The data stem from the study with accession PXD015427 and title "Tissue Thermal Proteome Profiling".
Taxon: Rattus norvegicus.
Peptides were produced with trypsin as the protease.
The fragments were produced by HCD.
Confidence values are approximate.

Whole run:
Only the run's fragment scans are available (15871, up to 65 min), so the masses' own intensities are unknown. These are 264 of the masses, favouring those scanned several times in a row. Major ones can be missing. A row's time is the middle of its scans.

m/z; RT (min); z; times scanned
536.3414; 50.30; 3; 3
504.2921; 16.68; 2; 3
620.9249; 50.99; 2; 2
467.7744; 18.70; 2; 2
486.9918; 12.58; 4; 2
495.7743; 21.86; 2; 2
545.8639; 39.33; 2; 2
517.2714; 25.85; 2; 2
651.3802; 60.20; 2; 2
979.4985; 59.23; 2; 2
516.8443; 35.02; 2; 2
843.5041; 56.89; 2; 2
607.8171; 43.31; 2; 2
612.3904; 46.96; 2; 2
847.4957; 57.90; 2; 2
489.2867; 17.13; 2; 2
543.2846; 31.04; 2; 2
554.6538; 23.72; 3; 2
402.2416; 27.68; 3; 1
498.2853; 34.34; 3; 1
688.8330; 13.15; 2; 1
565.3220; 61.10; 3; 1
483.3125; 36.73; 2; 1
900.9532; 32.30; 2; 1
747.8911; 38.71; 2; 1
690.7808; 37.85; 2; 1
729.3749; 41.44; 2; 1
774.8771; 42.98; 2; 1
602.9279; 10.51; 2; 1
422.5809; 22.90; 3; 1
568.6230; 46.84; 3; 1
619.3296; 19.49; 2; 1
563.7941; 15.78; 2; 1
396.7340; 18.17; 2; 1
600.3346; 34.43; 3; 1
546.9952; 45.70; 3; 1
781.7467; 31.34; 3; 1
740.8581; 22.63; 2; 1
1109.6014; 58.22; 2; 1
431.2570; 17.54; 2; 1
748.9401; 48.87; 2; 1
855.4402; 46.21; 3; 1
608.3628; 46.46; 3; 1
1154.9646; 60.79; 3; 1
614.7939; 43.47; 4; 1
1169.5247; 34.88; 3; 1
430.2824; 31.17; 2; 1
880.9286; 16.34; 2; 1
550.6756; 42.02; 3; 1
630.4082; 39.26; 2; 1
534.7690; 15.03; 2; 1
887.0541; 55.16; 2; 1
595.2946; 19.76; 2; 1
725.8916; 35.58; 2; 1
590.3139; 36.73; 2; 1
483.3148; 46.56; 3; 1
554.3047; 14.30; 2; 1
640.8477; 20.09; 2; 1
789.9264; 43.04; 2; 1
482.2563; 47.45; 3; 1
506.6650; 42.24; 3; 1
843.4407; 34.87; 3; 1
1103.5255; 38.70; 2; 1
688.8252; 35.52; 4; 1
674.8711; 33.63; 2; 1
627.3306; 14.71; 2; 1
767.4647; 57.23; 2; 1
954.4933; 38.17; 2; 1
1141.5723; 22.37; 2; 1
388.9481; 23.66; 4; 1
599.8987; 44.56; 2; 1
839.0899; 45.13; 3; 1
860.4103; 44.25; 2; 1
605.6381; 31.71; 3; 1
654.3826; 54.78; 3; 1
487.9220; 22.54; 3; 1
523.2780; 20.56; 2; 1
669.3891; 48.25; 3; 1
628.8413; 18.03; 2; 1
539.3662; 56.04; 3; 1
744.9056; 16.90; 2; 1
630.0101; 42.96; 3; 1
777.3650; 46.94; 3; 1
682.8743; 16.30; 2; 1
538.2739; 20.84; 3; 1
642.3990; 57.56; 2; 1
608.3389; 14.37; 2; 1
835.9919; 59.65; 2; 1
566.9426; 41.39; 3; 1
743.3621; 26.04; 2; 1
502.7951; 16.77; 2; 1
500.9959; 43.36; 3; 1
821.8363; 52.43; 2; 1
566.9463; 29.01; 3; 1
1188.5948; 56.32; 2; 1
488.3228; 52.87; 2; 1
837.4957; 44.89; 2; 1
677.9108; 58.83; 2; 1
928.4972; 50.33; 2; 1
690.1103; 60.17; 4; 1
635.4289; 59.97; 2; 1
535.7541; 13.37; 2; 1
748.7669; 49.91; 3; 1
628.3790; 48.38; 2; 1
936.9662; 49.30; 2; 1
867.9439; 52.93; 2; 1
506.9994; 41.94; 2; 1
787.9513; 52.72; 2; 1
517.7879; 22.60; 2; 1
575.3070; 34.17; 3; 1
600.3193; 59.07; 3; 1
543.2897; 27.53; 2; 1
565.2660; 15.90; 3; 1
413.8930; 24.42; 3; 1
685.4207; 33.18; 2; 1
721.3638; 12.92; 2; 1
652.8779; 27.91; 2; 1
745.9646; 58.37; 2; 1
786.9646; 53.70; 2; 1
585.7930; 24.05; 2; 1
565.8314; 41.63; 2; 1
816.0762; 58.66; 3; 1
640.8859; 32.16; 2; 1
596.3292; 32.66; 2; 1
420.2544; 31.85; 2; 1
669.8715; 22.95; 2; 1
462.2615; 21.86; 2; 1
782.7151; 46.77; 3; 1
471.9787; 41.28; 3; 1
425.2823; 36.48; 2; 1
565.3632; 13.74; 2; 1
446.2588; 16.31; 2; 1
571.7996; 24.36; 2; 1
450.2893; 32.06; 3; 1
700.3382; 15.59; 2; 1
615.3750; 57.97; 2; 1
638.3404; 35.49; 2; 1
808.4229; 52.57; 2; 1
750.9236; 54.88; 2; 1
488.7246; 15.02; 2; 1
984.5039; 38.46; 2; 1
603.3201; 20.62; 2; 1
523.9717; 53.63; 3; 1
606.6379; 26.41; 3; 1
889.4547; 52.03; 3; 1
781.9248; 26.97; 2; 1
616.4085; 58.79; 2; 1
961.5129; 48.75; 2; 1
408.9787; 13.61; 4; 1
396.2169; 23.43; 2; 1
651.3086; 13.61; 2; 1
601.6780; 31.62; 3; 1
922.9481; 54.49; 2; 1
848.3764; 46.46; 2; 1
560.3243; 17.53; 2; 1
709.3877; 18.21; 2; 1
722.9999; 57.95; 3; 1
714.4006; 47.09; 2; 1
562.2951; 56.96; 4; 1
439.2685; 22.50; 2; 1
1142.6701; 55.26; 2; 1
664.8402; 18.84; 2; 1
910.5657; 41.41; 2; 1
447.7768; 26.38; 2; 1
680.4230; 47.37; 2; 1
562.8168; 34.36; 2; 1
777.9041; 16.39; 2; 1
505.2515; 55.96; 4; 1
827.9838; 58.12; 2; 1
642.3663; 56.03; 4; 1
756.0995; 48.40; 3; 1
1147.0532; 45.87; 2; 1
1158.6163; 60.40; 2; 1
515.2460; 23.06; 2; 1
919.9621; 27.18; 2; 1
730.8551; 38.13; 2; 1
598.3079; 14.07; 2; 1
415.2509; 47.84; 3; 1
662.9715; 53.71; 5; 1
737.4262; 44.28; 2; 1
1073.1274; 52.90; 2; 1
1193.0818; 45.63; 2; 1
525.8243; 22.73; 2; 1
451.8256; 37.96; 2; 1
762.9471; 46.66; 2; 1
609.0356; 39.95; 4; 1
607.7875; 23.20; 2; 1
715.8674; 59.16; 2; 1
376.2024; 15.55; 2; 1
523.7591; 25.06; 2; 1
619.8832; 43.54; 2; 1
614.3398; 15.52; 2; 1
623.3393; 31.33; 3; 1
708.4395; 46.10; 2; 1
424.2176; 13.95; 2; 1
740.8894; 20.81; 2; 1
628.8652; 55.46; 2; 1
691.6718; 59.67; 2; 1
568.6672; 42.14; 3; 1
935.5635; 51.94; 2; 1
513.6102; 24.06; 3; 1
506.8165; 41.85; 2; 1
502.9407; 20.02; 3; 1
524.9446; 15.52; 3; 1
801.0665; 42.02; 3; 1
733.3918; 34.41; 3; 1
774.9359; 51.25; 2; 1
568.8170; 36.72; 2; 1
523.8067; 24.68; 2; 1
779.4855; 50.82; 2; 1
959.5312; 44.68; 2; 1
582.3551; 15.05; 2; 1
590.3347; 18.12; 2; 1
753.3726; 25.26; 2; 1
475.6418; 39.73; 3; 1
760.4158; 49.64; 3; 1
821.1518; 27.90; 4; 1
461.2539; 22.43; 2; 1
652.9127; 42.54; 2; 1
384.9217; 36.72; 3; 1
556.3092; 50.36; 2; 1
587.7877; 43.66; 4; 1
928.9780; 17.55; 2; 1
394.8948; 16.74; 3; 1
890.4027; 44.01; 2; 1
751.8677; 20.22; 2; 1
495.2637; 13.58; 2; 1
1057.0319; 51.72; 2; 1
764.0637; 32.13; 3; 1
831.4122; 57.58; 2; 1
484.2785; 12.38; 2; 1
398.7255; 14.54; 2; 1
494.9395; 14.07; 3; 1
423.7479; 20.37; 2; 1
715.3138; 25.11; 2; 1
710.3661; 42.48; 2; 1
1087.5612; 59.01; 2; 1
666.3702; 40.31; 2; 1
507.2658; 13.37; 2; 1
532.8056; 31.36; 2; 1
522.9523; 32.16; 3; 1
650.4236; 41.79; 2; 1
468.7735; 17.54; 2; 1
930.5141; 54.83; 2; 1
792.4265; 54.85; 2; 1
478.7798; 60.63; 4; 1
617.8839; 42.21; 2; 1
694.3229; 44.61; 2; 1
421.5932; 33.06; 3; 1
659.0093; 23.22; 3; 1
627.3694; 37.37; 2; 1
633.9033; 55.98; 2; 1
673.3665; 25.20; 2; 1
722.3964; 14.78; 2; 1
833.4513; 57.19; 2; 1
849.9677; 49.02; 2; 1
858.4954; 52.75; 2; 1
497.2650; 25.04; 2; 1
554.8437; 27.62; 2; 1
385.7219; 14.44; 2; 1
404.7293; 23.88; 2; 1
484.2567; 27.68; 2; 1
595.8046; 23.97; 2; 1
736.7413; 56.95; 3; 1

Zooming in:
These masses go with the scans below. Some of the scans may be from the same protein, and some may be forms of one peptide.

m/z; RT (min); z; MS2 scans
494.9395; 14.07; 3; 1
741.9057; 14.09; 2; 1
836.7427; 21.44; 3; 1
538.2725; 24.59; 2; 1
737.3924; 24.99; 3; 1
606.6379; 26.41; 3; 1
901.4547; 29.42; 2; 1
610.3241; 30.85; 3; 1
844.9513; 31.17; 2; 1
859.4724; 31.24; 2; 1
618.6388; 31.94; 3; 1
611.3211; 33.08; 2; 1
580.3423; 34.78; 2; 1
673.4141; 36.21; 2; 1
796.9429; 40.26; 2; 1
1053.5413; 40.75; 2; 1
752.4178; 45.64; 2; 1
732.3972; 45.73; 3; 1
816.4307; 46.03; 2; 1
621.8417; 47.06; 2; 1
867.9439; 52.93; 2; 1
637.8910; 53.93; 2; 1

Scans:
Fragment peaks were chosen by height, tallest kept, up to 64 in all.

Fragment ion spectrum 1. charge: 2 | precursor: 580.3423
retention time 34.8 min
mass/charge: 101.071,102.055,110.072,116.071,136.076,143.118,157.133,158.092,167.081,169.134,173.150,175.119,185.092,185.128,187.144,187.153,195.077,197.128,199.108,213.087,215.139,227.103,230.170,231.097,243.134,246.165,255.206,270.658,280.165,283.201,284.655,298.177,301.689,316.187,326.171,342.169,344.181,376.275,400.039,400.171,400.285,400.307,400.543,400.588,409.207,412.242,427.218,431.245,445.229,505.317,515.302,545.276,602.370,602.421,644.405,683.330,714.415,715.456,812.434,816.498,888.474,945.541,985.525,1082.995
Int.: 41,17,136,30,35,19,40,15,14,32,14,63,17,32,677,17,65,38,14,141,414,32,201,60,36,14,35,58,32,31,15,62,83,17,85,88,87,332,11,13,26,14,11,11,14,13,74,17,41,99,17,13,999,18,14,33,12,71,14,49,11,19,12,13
Sequence: TLETLPEK(tmt), 0.99
Identified fragments:
102.055,imm E
187.144,a_2
197.128,b_2-H2O
199.108,int. PE-CO
213.087,int. ET-H2O
215.139,b_2
227.103,int. PE
230.170,cleaved tag
231.097,int. ET
243.134,int. LE
316.187,a_3
326.171,b_3-H2O
344.181,b_3
376.275,y_1
427.218,b_4-H2O
445.229,b_4
505.317,y_2
602.370,y_3
715.456,y_4
816.498,y_5
945.541,y_6

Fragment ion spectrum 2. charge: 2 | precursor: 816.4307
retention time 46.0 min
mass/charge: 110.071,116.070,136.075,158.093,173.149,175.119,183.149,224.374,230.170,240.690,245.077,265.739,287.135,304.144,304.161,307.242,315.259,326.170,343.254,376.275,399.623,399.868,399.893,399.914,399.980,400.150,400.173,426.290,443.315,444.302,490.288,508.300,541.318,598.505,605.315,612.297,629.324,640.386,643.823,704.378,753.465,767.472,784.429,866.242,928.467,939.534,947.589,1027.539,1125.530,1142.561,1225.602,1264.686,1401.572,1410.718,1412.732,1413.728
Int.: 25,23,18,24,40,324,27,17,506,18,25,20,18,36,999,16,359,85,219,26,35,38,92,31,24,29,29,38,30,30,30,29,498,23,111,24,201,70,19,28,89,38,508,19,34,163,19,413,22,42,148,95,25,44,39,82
Sequence: (tmt)-IM(ox)N(deam)VIGEPIDER, 0.99
Identified fragments:
158.093,y_1-NH3
175.119,y_1
230.170,cleaved tag
245.077,int. DE
287.135,y_2-NH3
304.161,y_2
315.259,a_1
326.170,int. PID
343.254,b_1
426.290,b_2-CH4SO
490.288,b_2
541.318,b_3-CH4SO
605.315,b_3
612.297,y_5-NH3
629.324,y_5
640.386,b_4-CH4SO
704.378,b_4
753.465,b_5-CH4SO
784.429,p-CH4SO++
928.467,y_8
939.534,b_7-CH4SO
1027.539,y_9
1125.530,y_10-NH3
1142.561,y_10
1225.602,y_11-CH4SO

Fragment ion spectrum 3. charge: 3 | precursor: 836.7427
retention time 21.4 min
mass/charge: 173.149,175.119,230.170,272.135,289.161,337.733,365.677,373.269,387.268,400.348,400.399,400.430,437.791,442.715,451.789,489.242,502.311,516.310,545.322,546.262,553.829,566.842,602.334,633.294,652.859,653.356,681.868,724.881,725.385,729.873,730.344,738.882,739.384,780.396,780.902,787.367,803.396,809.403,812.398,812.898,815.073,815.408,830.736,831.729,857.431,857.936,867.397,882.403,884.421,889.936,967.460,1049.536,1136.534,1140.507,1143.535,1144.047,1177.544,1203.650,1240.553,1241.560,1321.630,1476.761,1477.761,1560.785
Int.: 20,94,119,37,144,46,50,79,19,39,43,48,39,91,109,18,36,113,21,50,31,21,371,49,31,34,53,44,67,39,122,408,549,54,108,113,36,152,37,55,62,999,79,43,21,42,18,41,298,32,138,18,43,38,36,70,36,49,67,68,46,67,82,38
Sequence: (tmt)-SK(tmt)VEEGDTGDM(ox)PGPSGAENR at M+1, 0.99
Identified fragments:
175.119,y_1
230.170,cleaved tag
272.135,y_2-NH3
289.161,y_2
337.733,b_2++
365.677,y_7++
387.268,b_3++
442.715,y_9++
451.789,b_4++
489.242,y_4
516.310,b_5++
546.262,y_5
602.334,b_7++
633.294,y_6
652.859,b_8++
653.356,b_8++ 13C
729.873,b_10-H2O++
730.344,y_7
738.882,b_10++
739.384,b_10++ 13C
787.367,y_8
803.396,b_11-H2O++
812.398,b_11++
812.898,b_11++ 13C
815.073,p-CH4SO+++
815.408,p-CH4SO+++ 13C
830.736,p-NH3+++
867.397,y_9-NH3
884.421,y_9
967.460,y_10-CH4SO
1203.650,b_7
1240.553,y_13-CH4SO
1241.560,y_13-CH4SO 13C
1476.761,b_10
1477.761,b_10 13C

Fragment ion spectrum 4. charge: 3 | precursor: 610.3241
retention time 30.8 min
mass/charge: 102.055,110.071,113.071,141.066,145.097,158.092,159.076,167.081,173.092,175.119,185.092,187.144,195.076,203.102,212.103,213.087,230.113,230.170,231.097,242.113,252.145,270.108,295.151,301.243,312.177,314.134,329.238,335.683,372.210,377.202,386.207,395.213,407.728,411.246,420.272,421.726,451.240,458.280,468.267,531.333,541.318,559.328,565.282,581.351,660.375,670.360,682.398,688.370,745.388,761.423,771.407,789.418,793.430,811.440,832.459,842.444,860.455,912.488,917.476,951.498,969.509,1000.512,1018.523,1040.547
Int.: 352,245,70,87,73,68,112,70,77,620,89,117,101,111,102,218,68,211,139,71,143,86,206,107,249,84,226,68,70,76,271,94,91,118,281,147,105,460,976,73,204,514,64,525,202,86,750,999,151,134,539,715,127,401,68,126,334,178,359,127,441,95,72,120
Sequence: (tmt)-VETETAGTETLGVHR, 0.99
Identified fragments:
102.055,imm E
110.071,imm H
141.066,int. GT-H2O
145.097,int. TA-CO
158.092,y_1-NH3
159.076,int. GT
173.092,int. TA
175.119,y_1
203.102,int. ET-CO
212.103,int. TAG-H2O
213.087,int. ET-H2O
230.113,int. TAG
230.170,cleaved tag
231.097,int. ET
295.151,y_2-NH3
301.243,a_1
312.177,y_2
329.238,b_1
411.246,y_3
451.240,y_4-NH3
458.280,b_2
468.267,y_4
531.333,a_3
541.318,b_3-H2O
559.328,b_3
581.351,y_5
660.375,a_4
670.360,b_4-H2O
682.398,y_6
688.370,b_4
761.423,a_5
771.407,b_5-H2O
789.418,b_5
793.430,y_7-H2O
811.440,y_7
832.459,a_6
842.444,b_6-H2O
860.455,b_6
912.488,y_8
917.476,b_7
951.498,y_9-H2O
969.509,y_9
1000.512,b_8-H2O
1018.523,b_8
1040.547,y_10

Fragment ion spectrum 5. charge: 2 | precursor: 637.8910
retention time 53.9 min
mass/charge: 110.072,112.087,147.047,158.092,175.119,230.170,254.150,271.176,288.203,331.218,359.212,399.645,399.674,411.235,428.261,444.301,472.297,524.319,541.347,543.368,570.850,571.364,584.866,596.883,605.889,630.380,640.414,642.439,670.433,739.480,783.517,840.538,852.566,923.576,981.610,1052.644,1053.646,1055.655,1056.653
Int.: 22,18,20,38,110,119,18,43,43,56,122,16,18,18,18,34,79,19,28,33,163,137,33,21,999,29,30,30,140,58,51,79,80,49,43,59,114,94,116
Sequence: (tmt)-EIVVLGM(ox)LR, 0.99
Identified fragments:
112.087,imm R-NH3
158.092,y_1-NH3
175.119,y_1
230.170,cleaved tag
271.176,y_2-NH3
288.203,y_2
331.218,a_1
359.212,b_1
428.261,y_4-CH4SO
444.301,a_2
472.297,b_2
541.347,y_5-CH4SO
543.368,a_3
571.364,b_3
605.889,p-CH4SO++
640.414,y_6-CH4SO
642.439,a_4
670.433,b_4
739.480,y_7-CH4SO
783.517,b_5
840.538,b_6
852.566,y_8-CH4SO
923.576,b_7-CH4SO

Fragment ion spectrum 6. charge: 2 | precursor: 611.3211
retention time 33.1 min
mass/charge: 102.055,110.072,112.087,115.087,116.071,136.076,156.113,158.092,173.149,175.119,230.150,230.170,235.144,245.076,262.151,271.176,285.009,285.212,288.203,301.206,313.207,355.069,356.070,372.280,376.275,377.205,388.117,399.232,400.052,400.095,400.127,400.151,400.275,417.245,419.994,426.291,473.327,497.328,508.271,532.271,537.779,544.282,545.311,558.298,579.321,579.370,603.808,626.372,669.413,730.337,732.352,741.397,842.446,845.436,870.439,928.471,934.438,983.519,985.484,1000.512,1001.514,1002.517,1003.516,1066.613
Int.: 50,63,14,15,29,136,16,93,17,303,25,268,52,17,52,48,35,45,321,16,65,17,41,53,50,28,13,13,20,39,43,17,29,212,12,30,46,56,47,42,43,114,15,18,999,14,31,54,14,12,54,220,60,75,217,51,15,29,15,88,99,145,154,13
Sequence: (tmt)-M(ox)LAEDELR, 0.99
Identified fragments:
102.055,imm E
112.087,imm R-NH3
158.092,y_1-NH3
175.119,y_1
230.170,cleaved tag
271.176,y_2-NH3
288.203,y_2
377.205,b_1
399.232,y_3-H2O
417.245,y_3
426.291,b_2-CH4SO
497.328,b_3-CH4SO
532.271,y_4
579.321,p-CH4SO++
626.372,b_4-CH4SO
732.352,y_6
741.397,b_5-CH4SO
845.436,y_7
870.439,b_6-CH4SO
934.438,b_6
983.519,b_7-CH4SO

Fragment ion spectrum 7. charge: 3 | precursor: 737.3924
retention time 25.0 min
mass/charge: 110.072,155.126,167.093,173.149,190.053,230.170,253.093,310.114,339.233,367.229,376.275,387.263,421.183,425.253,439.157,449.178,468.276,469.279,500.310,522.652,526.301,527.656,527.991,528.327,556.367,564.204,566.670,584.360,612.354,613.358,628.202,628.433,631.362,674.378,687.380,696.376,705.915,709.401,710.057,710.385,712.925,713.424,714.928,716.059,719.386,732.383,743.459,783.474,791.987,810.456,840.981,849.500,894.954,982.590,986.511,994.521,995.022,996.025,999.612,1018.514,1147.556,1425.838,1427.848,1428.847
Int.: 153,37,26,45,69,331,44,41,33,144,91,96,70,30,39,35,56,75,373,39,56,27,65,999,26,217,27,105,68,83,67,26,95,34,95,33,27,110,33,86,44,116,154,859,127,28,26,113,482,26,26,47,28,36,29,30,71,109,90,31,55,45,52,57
Sequence: (ac)-M(ox)EGHDPK(tmt)EPEQLRK(tmt), 0.99
Identified fragments:
110.072,imm H
190.053,b_1
230.170,cleaved tag
310.114,int. GHD
376.275,y_1
387.263,y_4++
439.157,int. EGHD
449.178,b_4-CH4SO
500.310,y_6++
564.204,b_5-CH4SO
584.360,int. PK(tmt)E
612.354,y_11+++
628.202,b_5
628.433,y_3-NH3
631.362,y_12+++
674.378,y_13+++
716.059,p-CH4SO+++
743.459,y_8++
783.474,y_9-NH3++
791.987,y_9++
810.456,int. PK(tmt)EPE
840.981,y_10-NH3++
849.500,y_10++
982.590,y_6-NH3
999.612,y_6
1018.514,b_7-CH4SO
1147.556,b_8-CH4SO

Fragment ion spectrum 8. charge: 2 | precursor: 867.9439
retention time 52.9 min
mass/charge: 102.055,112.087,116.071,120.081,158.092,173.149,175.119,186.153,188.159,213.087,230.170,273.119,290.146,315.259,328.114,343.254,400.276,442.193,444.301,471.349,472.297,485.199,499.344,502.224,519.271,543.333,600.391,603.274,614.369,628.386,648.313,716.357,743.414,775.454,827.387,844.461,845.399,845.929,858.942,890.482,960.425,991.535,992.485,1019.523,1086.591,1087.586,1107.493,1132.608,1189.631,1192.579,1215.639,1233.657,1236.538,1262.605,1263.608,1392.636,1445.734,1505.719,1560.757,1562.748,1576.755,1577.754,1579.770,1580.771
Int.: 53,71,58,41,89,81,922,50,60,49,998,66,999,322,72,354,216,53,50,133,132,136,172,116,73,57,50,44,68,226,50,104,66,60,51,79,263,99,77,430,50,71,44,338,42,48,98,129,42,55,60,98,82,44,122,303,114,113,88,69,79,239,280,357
Sequence: (tmt)-LGVEFDEITPDDR, 0.99
Identified fragments:
102.055,imm E
112.087,imm R-NH3
120.081,imm F
158.092,y_1-NH3
175.119,y_1
213.087,int. PD
230.170,cleaved tag
273.119,y_2-NH3
290.146,y_2
315.259,a_1
328.114,int. PDD
343.254,b_1
400.276,b_2
471.349,a_3
485.199,y_4-NH3
499.344,b_3
502.224,y_4
600.391,a_4
603.274,y_5
628.386,b_4
716.357,y_6
775.454,b_5
827.387,y_7-H2O
845.399,y_7
858.942,p-H2O++
890.482,b_6
960.425,y_8
991.535,a_7
1019.523,b_7
1107.493,y_9
1132.608,b_8
1215.639,b_9-H2O
1233.657,b_9
1236.538,y_10
1392.636,y_12
1445.734,b_11
1560.757,b_12

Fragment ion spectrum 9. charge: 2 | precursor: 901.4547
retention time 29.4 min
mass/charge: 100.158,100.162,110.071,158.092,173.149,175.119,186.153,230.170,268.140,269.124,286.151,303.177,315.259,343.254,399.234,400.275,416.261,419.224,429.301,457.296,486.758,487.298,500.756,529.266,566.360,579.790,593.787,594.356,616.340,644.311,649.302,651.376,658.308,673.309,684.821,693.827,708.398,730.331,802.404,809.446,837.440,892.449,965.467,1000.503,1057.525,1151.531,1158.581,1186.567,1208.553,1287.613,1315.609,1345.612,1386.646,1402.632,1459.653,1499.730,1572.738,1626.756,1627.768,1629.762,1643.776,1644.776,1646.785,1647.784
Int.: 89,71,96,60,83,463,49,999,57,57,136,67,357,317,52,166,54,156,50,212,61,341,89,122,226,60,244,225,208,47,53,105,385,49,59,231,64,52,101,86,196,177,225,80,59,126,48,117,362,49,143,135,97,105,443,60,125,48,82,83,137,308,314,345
Sequence: (tmt)-IGGHGGEYGEEALQR, 0.99
Identified fragments:
110.071,imm H
158.092,y_1-NH3
175.119,y_1
230.170,cleaved tag
286.151,y_2-NH3
303.177,y_2
315.259,a_1
343.254,b_1
399.234,y_3-NH3
400.275,b_2
416.261,y_3
419.224,b_7++
429.301,a_3
457.296,b_3
487.298,y_4
500.756,b_8++
529.266,b_9++
566.360,a_4
593.787,b_10++
594.356,b_4
616.340,y_5
649.302,b_11-H2O++
651.376,b_5
658.308,b_11++
673.309,y_12++
684.821,b_12-H2O++
693.827,b_12++
708.398,b_6
730.331,y_14++
802.404,y_7
809.446,a_7
837.440,b_7
892.449,p-H2O++
965.467,y_8
1000.503,b_8
1057.525,b_9
1151.531,y_10
1186.567,b_10
1208.553,y_11
1287.613,a_11
1315.609,b_11
1345.612,y_12
1386.646,b_12
1402.632,y_13
1459.653,y_14
1499.730,b_13

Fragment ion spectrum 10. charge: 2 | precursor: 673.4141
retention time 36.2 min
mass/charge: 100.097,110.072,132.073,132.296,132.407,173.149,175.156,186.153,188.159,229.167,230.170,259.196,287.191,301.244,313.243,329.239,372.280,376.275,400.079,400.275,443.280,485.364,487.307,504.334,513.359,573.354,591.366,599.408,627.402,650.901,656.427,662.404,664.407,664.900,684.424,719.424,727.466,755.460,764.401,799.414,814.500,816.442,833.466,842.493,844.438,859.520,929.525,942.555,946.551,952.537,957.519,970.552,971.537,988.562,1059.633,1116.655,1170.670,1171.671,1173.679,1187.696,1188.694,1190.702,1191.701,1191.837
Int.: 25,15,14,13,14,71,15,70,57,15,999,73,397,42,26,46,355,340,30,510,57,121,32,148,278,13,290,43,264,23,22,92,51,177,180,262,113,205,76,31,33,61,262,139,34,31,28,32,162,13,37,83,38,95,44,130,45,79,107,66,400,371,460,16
Sequence: (tmt)-GLLNGASQK(tmt), 0.99
Identified fragments:
230.170,cleaved tag
259.196,a_1
287.191,b_1
372.280,a_2
376.275,y_1
400.275,b_2
485.364,a_3
487.307,y_2-NH3
504.334,y_2
513.359,b_3
573.354,y_3-H2O
591.366,y_3
599.408,a_4
627.402,b_4
656.427,a_5
662.404,y_4
664.407,p-H2O++
664.900,p-NH3++
684.424,b_5
719.424,y_5
727.466,a_6
755.460,b_6
814.500,a_7
816.442,y_6-NH3
833.466,y_6
842.493,b_7
929.525,y_7-NH3
942.555,a_8
946.551,y_7
952.537,b_8-H2O
970.552,b_8
1059.633,y_8

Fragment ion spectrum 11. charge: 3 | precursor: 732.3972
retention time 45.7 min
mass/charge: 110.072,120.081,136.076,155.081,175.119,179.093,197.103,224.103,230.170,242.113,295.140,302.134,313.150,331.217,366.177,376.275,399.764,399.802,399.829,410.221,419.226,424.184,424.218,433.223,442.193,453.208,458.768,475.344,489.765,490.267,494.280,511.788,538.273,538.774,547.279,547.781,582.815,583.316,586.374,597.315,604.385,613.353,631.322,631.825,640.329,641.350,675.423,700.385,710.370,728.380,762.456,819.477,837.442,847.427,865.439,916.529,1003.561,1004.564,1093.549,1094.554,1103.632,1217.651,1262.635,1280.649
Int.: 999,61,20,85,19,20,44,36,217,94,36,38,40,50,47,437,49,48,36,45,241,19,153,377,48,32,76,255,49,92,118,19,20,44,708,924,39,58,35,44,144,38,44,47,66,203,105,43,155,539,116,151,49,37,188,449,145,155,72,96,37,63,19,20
Sequence: (tmt)-TYFSHIDVSPGSAQ(deam)VK(tmt), 0.99
Identified fragments:
110.072,imm H
120.081,imm F
136.076,imm Y
155.081,int. PG
224.103,int. SPG-H2O
230.170,cleaved tag
242.113,int. SPG
302.134,int. DVS
313.150,int. PGSA
331.217,b_1
366.177,int. HID
376.275,y_1
424.218,b_5-H2O++
433.223,b_5++
442.193,int. PGSAQ(deam)
453.208,int. SHID
458.768,y_7++
475.344,y_2
489.765,b_6++
494.280,b_2
538.273,b_7-H2O++
547.279,b_7++
547.781,b_7++ 13C
586.374,y_3-H2O
604.385,y_3
613.353,a_3
631.322,b_9-H2O++
631.825,b_9-H2O++ 13C
640.329,b_9++
641.350,b_3
675.423,y_4
700.385,a_4
710.370,b_4-H2O
728.380,b_4
762.456,y_5
819.477,y_6
837.442,a_5
847.427,b_5-H2O
865.439,b_5
916.529,y_7
1003.561,y_8
1004.564,y_8 13C
1093.549,b_7
1094.554,b_7 13C
1217.651,y_10

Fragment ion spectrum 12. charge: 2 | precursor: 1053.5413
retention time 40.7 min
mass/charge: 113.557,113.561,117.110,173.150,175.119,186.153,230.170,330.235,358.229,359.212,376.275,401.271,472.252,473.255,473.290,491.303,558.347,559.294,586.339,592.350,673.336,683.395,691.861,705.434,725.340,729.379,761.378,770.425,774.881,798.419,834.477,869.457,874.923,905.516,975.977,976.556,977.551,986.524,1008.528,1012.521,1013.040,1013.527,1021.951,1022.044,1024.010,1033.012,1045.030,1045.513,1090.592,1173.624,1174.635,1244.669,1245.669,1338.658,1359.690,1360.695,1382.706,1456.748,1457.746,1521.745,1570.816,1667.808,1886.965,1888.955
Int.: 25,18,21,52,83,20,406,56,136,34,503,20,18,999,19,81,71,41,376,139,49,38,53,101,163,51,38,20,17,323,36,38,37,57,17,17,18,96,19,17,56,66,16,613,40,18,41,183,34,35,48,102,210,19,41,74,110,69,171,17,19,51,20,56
Sequence: (tmt)-QDLPN(deam)AM(ox)NAAEITDK(tmt), 0.99
Identified fragments:
230.170,cleaved tag
330.235,a_1
358.229,b_1
376.275,y_1
473.255,b_2
473.290,y_2-H2O
491.303,y_2
558.347,a_3
586.339,b_3
592.350,y_3
683.395,b_4
705.434,y_4
770.425,a_5
798.419,b_5
834.477,y_5
869.457,b_6
905.516,y_6
976.556,y_7
977.551,y_7 13C
1045.030,p-NH3++
1090.592,y_8
1173.624,y_9-CH4SO
1174.635,y_9-CH4SO 13C
1244.669,y_10-CH4SO
1359.690,y_11-CH4SO
1456.748,y_12-CH4SO

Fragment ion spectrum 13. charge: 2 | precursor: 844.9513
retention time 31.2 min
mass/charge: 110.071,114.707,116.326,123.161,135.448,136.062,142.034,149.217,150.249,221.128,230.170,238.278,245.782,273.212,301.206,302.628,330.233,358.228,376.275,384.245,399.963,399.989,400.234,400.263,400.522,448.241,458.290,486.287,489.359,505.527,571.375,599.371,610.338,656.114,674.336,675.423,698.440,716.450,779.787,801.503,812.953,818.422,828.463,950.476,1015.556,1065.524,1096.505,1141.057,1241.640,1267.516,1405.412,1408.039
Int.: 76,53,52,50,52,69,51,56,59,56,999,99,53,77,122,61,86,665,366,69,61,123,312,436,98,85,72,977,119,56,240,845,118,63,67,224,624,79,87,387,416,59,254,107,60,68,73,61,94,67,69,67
Sequence: (tmt)-AM(ox)PEPQDGELK(tmt), 0.90
Identified fragments:
230.170,cleaved tag
273.212,a_1
301.206,b_1
376.275,y_1
384.245,b_2-CH4SO
448.241,b_2
489.359,y_2
610.338,b_4-CH4SO
674.336,b_4
675.423,y_4
812.953,p-CH4SO++
950.476,b_7-CH4SO
1015.556,y_7

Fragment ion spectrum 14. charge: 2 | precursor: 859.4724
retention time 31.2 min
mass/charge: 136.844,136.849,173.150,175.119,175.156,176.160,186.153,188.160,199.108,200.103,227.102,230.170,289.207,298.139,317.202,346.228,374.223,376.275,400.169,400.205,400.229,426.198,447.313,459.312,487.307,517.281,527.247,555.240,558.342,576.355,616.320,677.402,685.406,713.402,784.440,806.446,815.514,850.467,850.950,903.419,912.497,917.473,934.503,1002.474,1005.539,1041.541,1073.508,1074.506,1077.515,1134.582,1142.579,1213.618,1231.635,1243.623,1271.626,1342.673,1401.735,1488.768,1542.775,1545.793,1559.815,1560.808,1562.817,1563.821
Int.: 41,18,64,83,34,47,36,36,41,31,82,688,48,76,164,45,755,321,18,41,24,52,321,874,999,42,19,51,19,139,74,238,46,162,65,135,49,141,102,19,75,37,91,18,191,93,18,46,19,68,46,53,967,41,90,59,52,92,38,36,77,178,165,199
Sequence: (tmt)-SGIPEAQETEAK(tmt), 0.99
Identified fragments:
199.108,int. PE-CO
200.103,int. AQ
227.102,int. PE
230.170,cleaved tag
289.207,a_1
298.139,int. PEA
317.202,b_1
346.228,a_2
374.223,b_2
376.275,y_1
426.198,int. PEAQ
447.313,y_2
459.312,a_3
487.307,b_3
555.240,int. PEAQE
558.342,y_3-H2O
576.355,y_3
616.320,y_9++
677.402,y_4
685.406,a_5
713.402,b_5
784.440,b_6
806.446,y_5
850.467,p-H2O++
912.497,b_7
917.473,y_6-NH3
934.503,y_6
1005.539,y_7
1041.541,b_8
1134.582,y_8
1142.579,b_9
1213.618,y_9-H2O
1231.635,y_9
1271.626,b_10
1342.673,b_11
1401.735,y_11

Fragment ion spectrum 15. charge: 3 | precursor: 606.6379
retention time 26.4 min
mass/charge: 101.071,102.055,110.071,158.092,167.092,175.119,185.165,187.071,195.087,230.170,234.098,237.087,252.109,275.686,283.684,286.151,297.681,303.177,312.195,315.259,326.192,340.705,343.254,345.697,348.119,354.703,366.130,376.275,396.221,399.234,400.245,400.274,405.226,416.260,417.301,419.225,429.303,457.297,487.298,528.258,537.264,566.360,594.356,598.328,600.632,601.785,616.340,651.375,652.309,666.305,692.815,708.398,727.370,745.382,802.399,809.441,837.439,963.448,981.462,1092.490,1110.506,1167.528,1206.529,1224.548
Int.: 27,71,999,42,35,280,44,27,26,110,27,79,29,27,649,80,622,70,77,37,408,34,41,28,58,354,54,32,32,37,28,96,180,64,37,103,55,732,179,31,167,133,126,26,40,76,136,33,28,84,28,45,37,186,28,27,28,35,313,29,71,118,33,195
Sequence: none found

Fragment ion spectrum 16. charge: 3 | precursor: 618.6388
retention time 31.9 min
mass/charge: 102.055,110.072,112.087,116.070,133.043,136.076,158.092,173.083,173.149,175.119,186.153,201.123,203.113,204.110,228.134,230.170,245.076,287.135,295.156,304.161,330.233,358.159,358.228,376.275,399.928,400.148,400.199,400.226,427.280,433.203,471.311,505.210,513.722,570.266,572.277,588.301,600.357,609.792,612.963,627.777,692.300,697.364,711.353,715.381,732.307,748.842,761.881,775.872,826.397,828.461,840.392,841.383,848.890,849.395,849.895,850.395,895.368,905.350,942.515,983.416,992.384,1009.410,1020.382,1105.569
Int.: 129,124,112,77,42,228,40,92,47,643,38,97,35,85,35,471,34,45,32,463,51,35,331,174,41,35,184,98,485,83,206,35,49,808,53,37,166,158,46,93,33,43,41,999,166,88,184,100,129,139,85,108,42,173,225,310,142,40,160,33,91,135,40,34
Sequence: (tmt)-QLEDLNYC(cam)REER, 0.99
Identified fragments:
102.055,imm E
112.087,imm R-NH3
133.043,imm C(cam)
136.076,imm Y
158.092,y_1-NH3
175.119,y_1
228.134,int. LN
230.170,cleaved tag
245.076,int. ED
287.135,y_2-NH3
295.156,y_4++
304.161,y_2
330.233,a_1
358.159,int. LED
358.228,b_1
433.203,y_3
471.311,b_2
505.210,y_7-NH3++
513.722,y_7++
570.266,y_8++
572.277,y_4-NH3
600.357,b_3
612.963,p-NH3+++
627.777,y_9++
692.300,y_10++
697.364,b_4-H2O
711.353,b_9++
715.381,b_4
732.307,y_5-NH3
748.842,y_11++
775.872,b_10++
828.461,b_5
840.392,b_11++
895.368,y_6-NH3
942.515,b_6
1009.410,y_7-NH3
1105.569,b_7

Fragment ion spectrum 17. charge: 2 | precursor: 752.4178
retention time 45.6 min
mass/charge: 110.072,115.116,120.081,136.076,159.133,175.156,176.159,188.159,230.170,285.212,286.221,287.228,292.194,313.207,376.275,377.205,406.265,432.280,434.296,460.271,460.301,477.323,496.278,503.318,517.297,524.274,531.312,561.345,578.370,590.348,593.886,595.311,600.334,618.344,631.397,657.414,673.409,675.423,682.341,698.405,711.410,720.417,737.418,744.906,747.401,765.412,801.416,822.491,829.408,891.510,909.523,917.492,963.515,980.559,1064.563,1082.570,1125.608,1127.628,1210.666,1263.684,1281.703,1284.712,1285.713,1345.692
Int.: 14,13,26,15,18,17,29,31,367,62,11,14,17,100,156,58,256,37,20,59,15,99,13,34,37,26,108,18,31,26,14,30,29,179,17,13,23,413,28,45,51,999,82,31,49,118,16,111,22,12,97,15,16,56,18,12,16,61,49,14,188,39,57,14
Sequence: unidentified

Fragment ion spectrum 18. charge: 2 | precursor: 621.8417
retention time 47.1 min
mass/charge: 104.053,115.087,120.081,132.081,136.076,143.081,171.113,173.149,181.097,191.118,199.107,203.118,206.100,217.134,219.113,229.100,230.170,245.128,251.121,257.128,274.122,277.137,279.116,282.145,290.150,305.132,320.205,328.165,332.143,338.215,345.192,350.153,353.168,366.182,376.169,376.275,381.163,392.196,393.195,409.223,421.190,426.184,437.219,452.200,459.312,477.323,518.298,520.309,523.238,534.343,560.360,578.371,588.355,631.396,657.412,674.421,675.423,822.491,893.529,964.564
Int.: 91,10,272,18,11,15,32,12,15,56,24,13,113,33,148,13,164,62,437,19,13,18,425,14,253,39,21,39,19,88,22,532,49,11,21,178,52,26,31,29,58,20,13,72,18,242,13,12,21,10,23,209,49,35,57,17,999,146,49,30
Sequence: MFAAFPTTK(tmt), 0.99
Identified fragments:
104.053,imm M
115.087,int. AA-CO
120.081,imm F
143.081,int. AA
171.113,int. PT-CO
181.097,int. PT-H2O
191.118,int. FA-CO
199.107,int. PT
217.134,int. FP-CO
219.113,int. FA
230.170,cleaved tag
245.128,int. FP
251.121,a_2
279.116,b_2
290.150,int. FAA
332.143,b_3-H2O
338.215,y_4++
350.153,b_3
376.275,y_1
393.195,a_4
421.190,b_4
437.219,int. FAAF
459.312,y_2-H2O
477.323,y_2
560.360,y_3-H2O
578.371,y_3
657.412,y_4-H2O
675.423,y_4
822.491,y_5
893.529,y_6
964.564,y_7

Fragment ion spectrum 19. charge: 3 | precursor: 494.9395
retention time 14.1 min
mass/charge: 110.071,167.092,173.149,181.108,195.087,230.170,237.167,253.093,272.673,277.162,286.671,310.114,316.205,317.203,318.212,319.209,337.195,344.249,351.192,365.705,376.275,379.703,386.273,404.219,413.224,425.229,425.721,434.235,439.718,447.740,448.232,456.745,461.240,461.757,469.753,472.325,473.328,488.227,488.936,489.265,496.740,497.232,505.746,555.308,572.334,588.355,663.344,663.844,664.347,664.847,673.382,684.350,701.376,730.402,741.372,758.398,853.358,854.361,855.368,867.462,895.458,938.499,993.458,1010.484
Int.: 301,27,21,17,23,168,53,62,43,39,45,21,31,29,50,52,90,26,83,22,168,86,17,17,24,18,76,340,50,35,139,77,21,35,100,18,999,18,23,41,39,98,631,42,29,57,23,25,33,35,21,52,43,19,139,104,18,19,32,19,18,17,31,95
Sequence: (tmt)-RGEEGHDPK(tmt), 0.99
Identified fragments:
110.071,imm H
167.092,int. GH-CO
195.087,int. GH
230.170,cleaved tag
237.167,y_2++
253.093,int. HD
286.671,b_3++
310.114,int. GHD
351.192,b_4++
376.275,y_1
379.703,b_5++
386.273,b_1
439.718,b_6-NH3++
448.232,b_6++
473.328,y_2
488.936,p-H2O+++
489.265,p-NH3+++
496.740,b_7-H2O++
497.232,b_7-NH3++
505.746,b_7++
555.308,b_3-NH3
572.334,b_3
588.355,y_3
673.382,a_4
684.350,b_4-NH3
701.376,b_4
730.402,a_5
741.372,b_5-NH3
758.398,b_5
867.462,a_6
895.458,b_6
993.458,b_7-NH3
1010.484,b_7

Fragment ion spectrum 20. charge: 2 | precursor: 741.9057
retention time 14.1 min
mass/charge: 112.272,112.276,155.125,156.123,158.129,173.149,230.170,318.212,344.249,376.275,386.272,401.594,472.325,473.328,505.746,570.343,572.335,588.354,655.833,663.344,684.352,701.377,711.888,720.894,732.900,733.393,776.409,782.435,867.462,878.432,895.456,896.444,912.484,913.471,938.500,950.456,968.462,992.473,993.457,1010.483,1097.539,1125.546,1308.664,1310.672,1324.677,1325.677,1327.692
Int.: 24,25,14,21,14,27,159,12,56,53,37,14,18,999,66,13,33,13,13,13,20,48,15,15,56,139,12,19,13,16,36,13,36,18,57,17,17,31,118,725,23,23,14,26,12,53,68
Same neutral mass as scan 19, in a different charge state and at about the same time. Recurring here: that scan's b_3, b_4, b_6, b_7, b_7++, y_1, y_2 and y_3.
Sequence: (tmt)-RGEEGHDPK(tmt), 0.99
Identified fragments:
230.170,cleaved tag
376.275,y_1
386.272,b_1
473.328,y_2
505.746,b_7++
570.343,y_3-H2O
572.335,b_3
588.354,y_3
684.352,b_4-NH3
701.377,b_4
732.900,p-H2O++
733.393,p-NH3++
782.435,y_5
867.462,a_6
878.432,b_6-NH3
895.456,b_6
992.473,b_7-H2O
993.457,b_7-NH3
1010.483,b_7
1097.539,y_8

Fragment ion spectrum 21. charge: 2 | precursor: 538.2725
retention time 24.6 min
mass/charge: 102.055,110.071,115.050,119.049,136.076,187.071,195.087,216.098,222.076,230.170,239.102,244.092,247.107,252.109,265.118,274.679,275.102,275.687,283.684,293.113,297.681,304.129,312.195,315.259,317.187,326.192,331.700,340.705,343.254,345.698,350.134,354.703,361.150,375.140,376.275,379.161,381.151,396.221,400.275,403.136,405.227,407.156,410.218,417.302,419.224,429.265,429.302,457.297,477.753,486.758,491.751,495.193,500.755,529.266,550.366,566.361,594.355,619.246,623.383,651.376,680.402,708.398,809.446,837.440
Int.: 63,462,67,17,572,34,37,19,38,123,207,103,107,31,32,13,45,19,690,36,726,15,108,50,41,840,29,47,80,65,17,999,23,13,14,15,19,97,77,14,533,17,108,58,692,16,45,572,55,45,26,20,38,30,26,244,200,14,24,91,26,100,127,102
Against scan 9, the neutral mass is about 726.36 Da lighter. Recurring here: scan 9's b_2, b_3, b_4, b_5, b_6, b_7, b_7++ and b_8++. Shifted by that mass: that scan's y_8 to 239.102 (y_2 here), y_12 to 619.246 (y_6 here).
Sequence: (tmt)-IGGHGGEYG, 0.99
Identified fragments:
102.055,imm E
110.071,imm H
115.050,int. GG
136.076,imm Y
187.071,int. GE
195.087,int. GH
230.170,cleaved tag
239.102,y_2
244.092,int. GGE
252.109,int. GGH
265.118,int. EY-CO
275.102,int. EY-H2O
293.113,int. EY
297.681,b_4++
315.259,a_1
317.187,b_5-H2O++
326.192,b_5++
343.254,b_1
345.698,b_6-H2O++
350.134,y_3-H2O
354.703,b_6++
381.151,int. HGGE
400.275,b_2
407.156,y_4-H2O
410.218,b_7-H2O++
419.224,b_7++
429.302,a_3
457.297,b_3
491.751,b_8-H2O++
500.755,b_8++
529.266,p-H2O++
566.361,a_4
594.355,b_4
619.246,y_6
623.383,a_5
651.376,b_5
680.402,a_6
708.398,b_6
809.446,a_7
837.440,b_7

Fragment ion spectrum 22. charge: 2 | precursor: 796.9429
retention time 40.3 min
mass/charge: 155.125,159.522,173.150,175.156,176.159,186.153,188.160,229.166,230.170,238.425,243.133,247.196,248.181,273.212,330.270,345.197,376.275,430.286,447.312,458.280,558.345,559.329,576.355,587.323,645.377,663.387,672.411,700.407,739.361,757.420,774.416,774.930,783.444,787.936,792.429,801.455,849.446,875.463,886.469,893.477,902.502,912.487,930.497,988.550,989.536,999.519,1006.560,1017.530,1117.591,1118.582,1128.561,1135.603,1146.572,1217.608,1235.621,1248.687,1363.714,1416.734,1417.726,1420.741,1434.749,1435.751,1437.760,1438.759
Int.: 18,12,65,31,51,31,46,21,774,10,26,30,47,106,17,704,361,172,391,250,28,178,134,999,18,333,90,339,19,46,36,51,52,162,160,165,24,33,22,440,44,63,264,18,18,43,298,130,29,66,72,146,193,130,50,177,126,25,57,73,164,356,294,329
Sequence: (tmt)-DLEITESEAK(tmt), 0.99
Identified fragments:
230.170,cleaved tag
243.133,int. LE
345.197,b_1
376.275,y_1
430.286,a_2
447.312,y_2
458.280,b_2
558.345,y_3-H2O
559.329,a_3
576.355,y_3
587.323,b_3
645.377,y_4-H2O
663.387,y_4
672.411,a_4
700.407,b_4
774.416,y_5-H2O
783.444,b_5-H2O
787.936,p-H2O++
792.429,y_5
801.455,b_5
875.463,y_6-H2O
893.477,y_6
902.502,a_6
912.487,b_6-H2O
930.497,b_6
988.550,y_7-H2O
989.536,y_7-NH3
999.519,b_7-H2O
1006.560,y_7
1017.530,b_7
1117.591,y_8-H2O
1118.582,y_8-NH3
1128.561,b_8-H2O
1135.603,y_8
1146.572,b_8
1217.608,b_9
1248.687,y_9

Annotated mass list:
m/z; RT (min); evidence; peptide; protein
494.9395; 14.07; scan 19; (tmt)-RGEEGHDPK(tmt); Hnrnpa3
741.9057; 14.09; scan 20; (tmt)-RGEEGHDPK(tmt); Hnrnpa3
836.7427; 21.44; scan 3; (tmt)-SK(tmt)VEEGDTGDM(ox)PGPSGAENR at M+1; Ehbp1l1
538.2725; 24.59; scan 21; (tmt)-IGGHGGEYG; Hba1 (or a close relative)
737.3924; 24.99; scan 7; (ac)-M(ox)EGHDPK(tmt)EPEQLRK(tmt); a variant or close relative of Hnrnpa3
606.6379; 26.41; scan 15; unassigned; -
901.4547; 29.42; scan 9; (tmt)-IGGHGGEYGEEALQR; Hba1 (or a close relative)
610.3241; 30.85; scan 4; (tmt)-VETETAGTETLGVHR; Ehbp1l1
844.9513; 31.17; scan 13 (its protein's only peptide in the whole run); (tmt)-AM(ox)PEPQDGELK(tmt); Vat1l (rests on one peptide)
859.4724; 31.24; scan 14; (tmt)-SGIPEAQETEAK(tmt); Ehbp1l1
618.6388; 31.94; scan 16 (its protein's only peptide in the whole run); (tmt)-QLEDLNYC(cam)REER; Nup88 (rests on one peptide)
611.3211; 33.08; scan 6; (tmt)-M(ox)LAEDELR; Arf1 (or a close relative)
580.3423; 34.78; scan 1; TLETLPEK(tmt); Hmbs
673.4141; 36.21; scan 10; (tmt)-GLLNGASQK(tmt); Sf3b3
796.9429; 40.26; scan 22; (tmt)-DLEITESEAK(tmt); Ehbp1l1
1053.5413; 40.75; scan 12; (tmt)-QDLPN(deam)AM(ox)NAAEITDK(tmt); Arf1 (or a close relative)
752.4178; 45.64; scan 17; unassigned; -
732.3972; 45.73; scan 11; (tmt)-TYFSHIDVSPGSAQ(deam)VK(tmt); Hba1 (or a close relative)
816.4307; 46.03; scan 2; (tmt)-IM(ox)N(deam)VIGEPIDER; Atp5f1b
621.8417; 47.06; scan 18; MFAAFPTTK(tmt); Hba1 (or a close relative)
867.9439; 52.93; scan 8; (tmt)-LGVEFDEITPDDR; Fabp4
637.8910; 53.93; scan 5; (tmt)-EIVVLGM(ox)LR; Ehbp1l1

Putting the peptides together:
- Scans 3, 4, 5, 14 and 22: 5 peptides of EH domain binding protein 1-like 1 (Ehbp1l1, A0A8I5ZY32). These scans cover residues 388-407, 640-648, 759-773, 993-1002 and 1006-1017 of its 1711 residues.
- Scans 6 and 12: 2 peptides of ADP-ribosylation factor 1 (Arf1, P84079). These scans cover residues 110-117 and 128-142 of its 181 residues. Each could also come from a close relative.
- Scans 7, 19 and 20: 2 peptides of Heterogeneous nuclear ribonucleoprotein A3 (Hnrnpa3, Q6URK4) or of its close relatives.
- Scans 9, 11, 18 and 21: 4 peptides of Hemoglobin subunit alpha-1/2 (Hba1, P01946). These scans cover residues 18-57 of its 142 residues.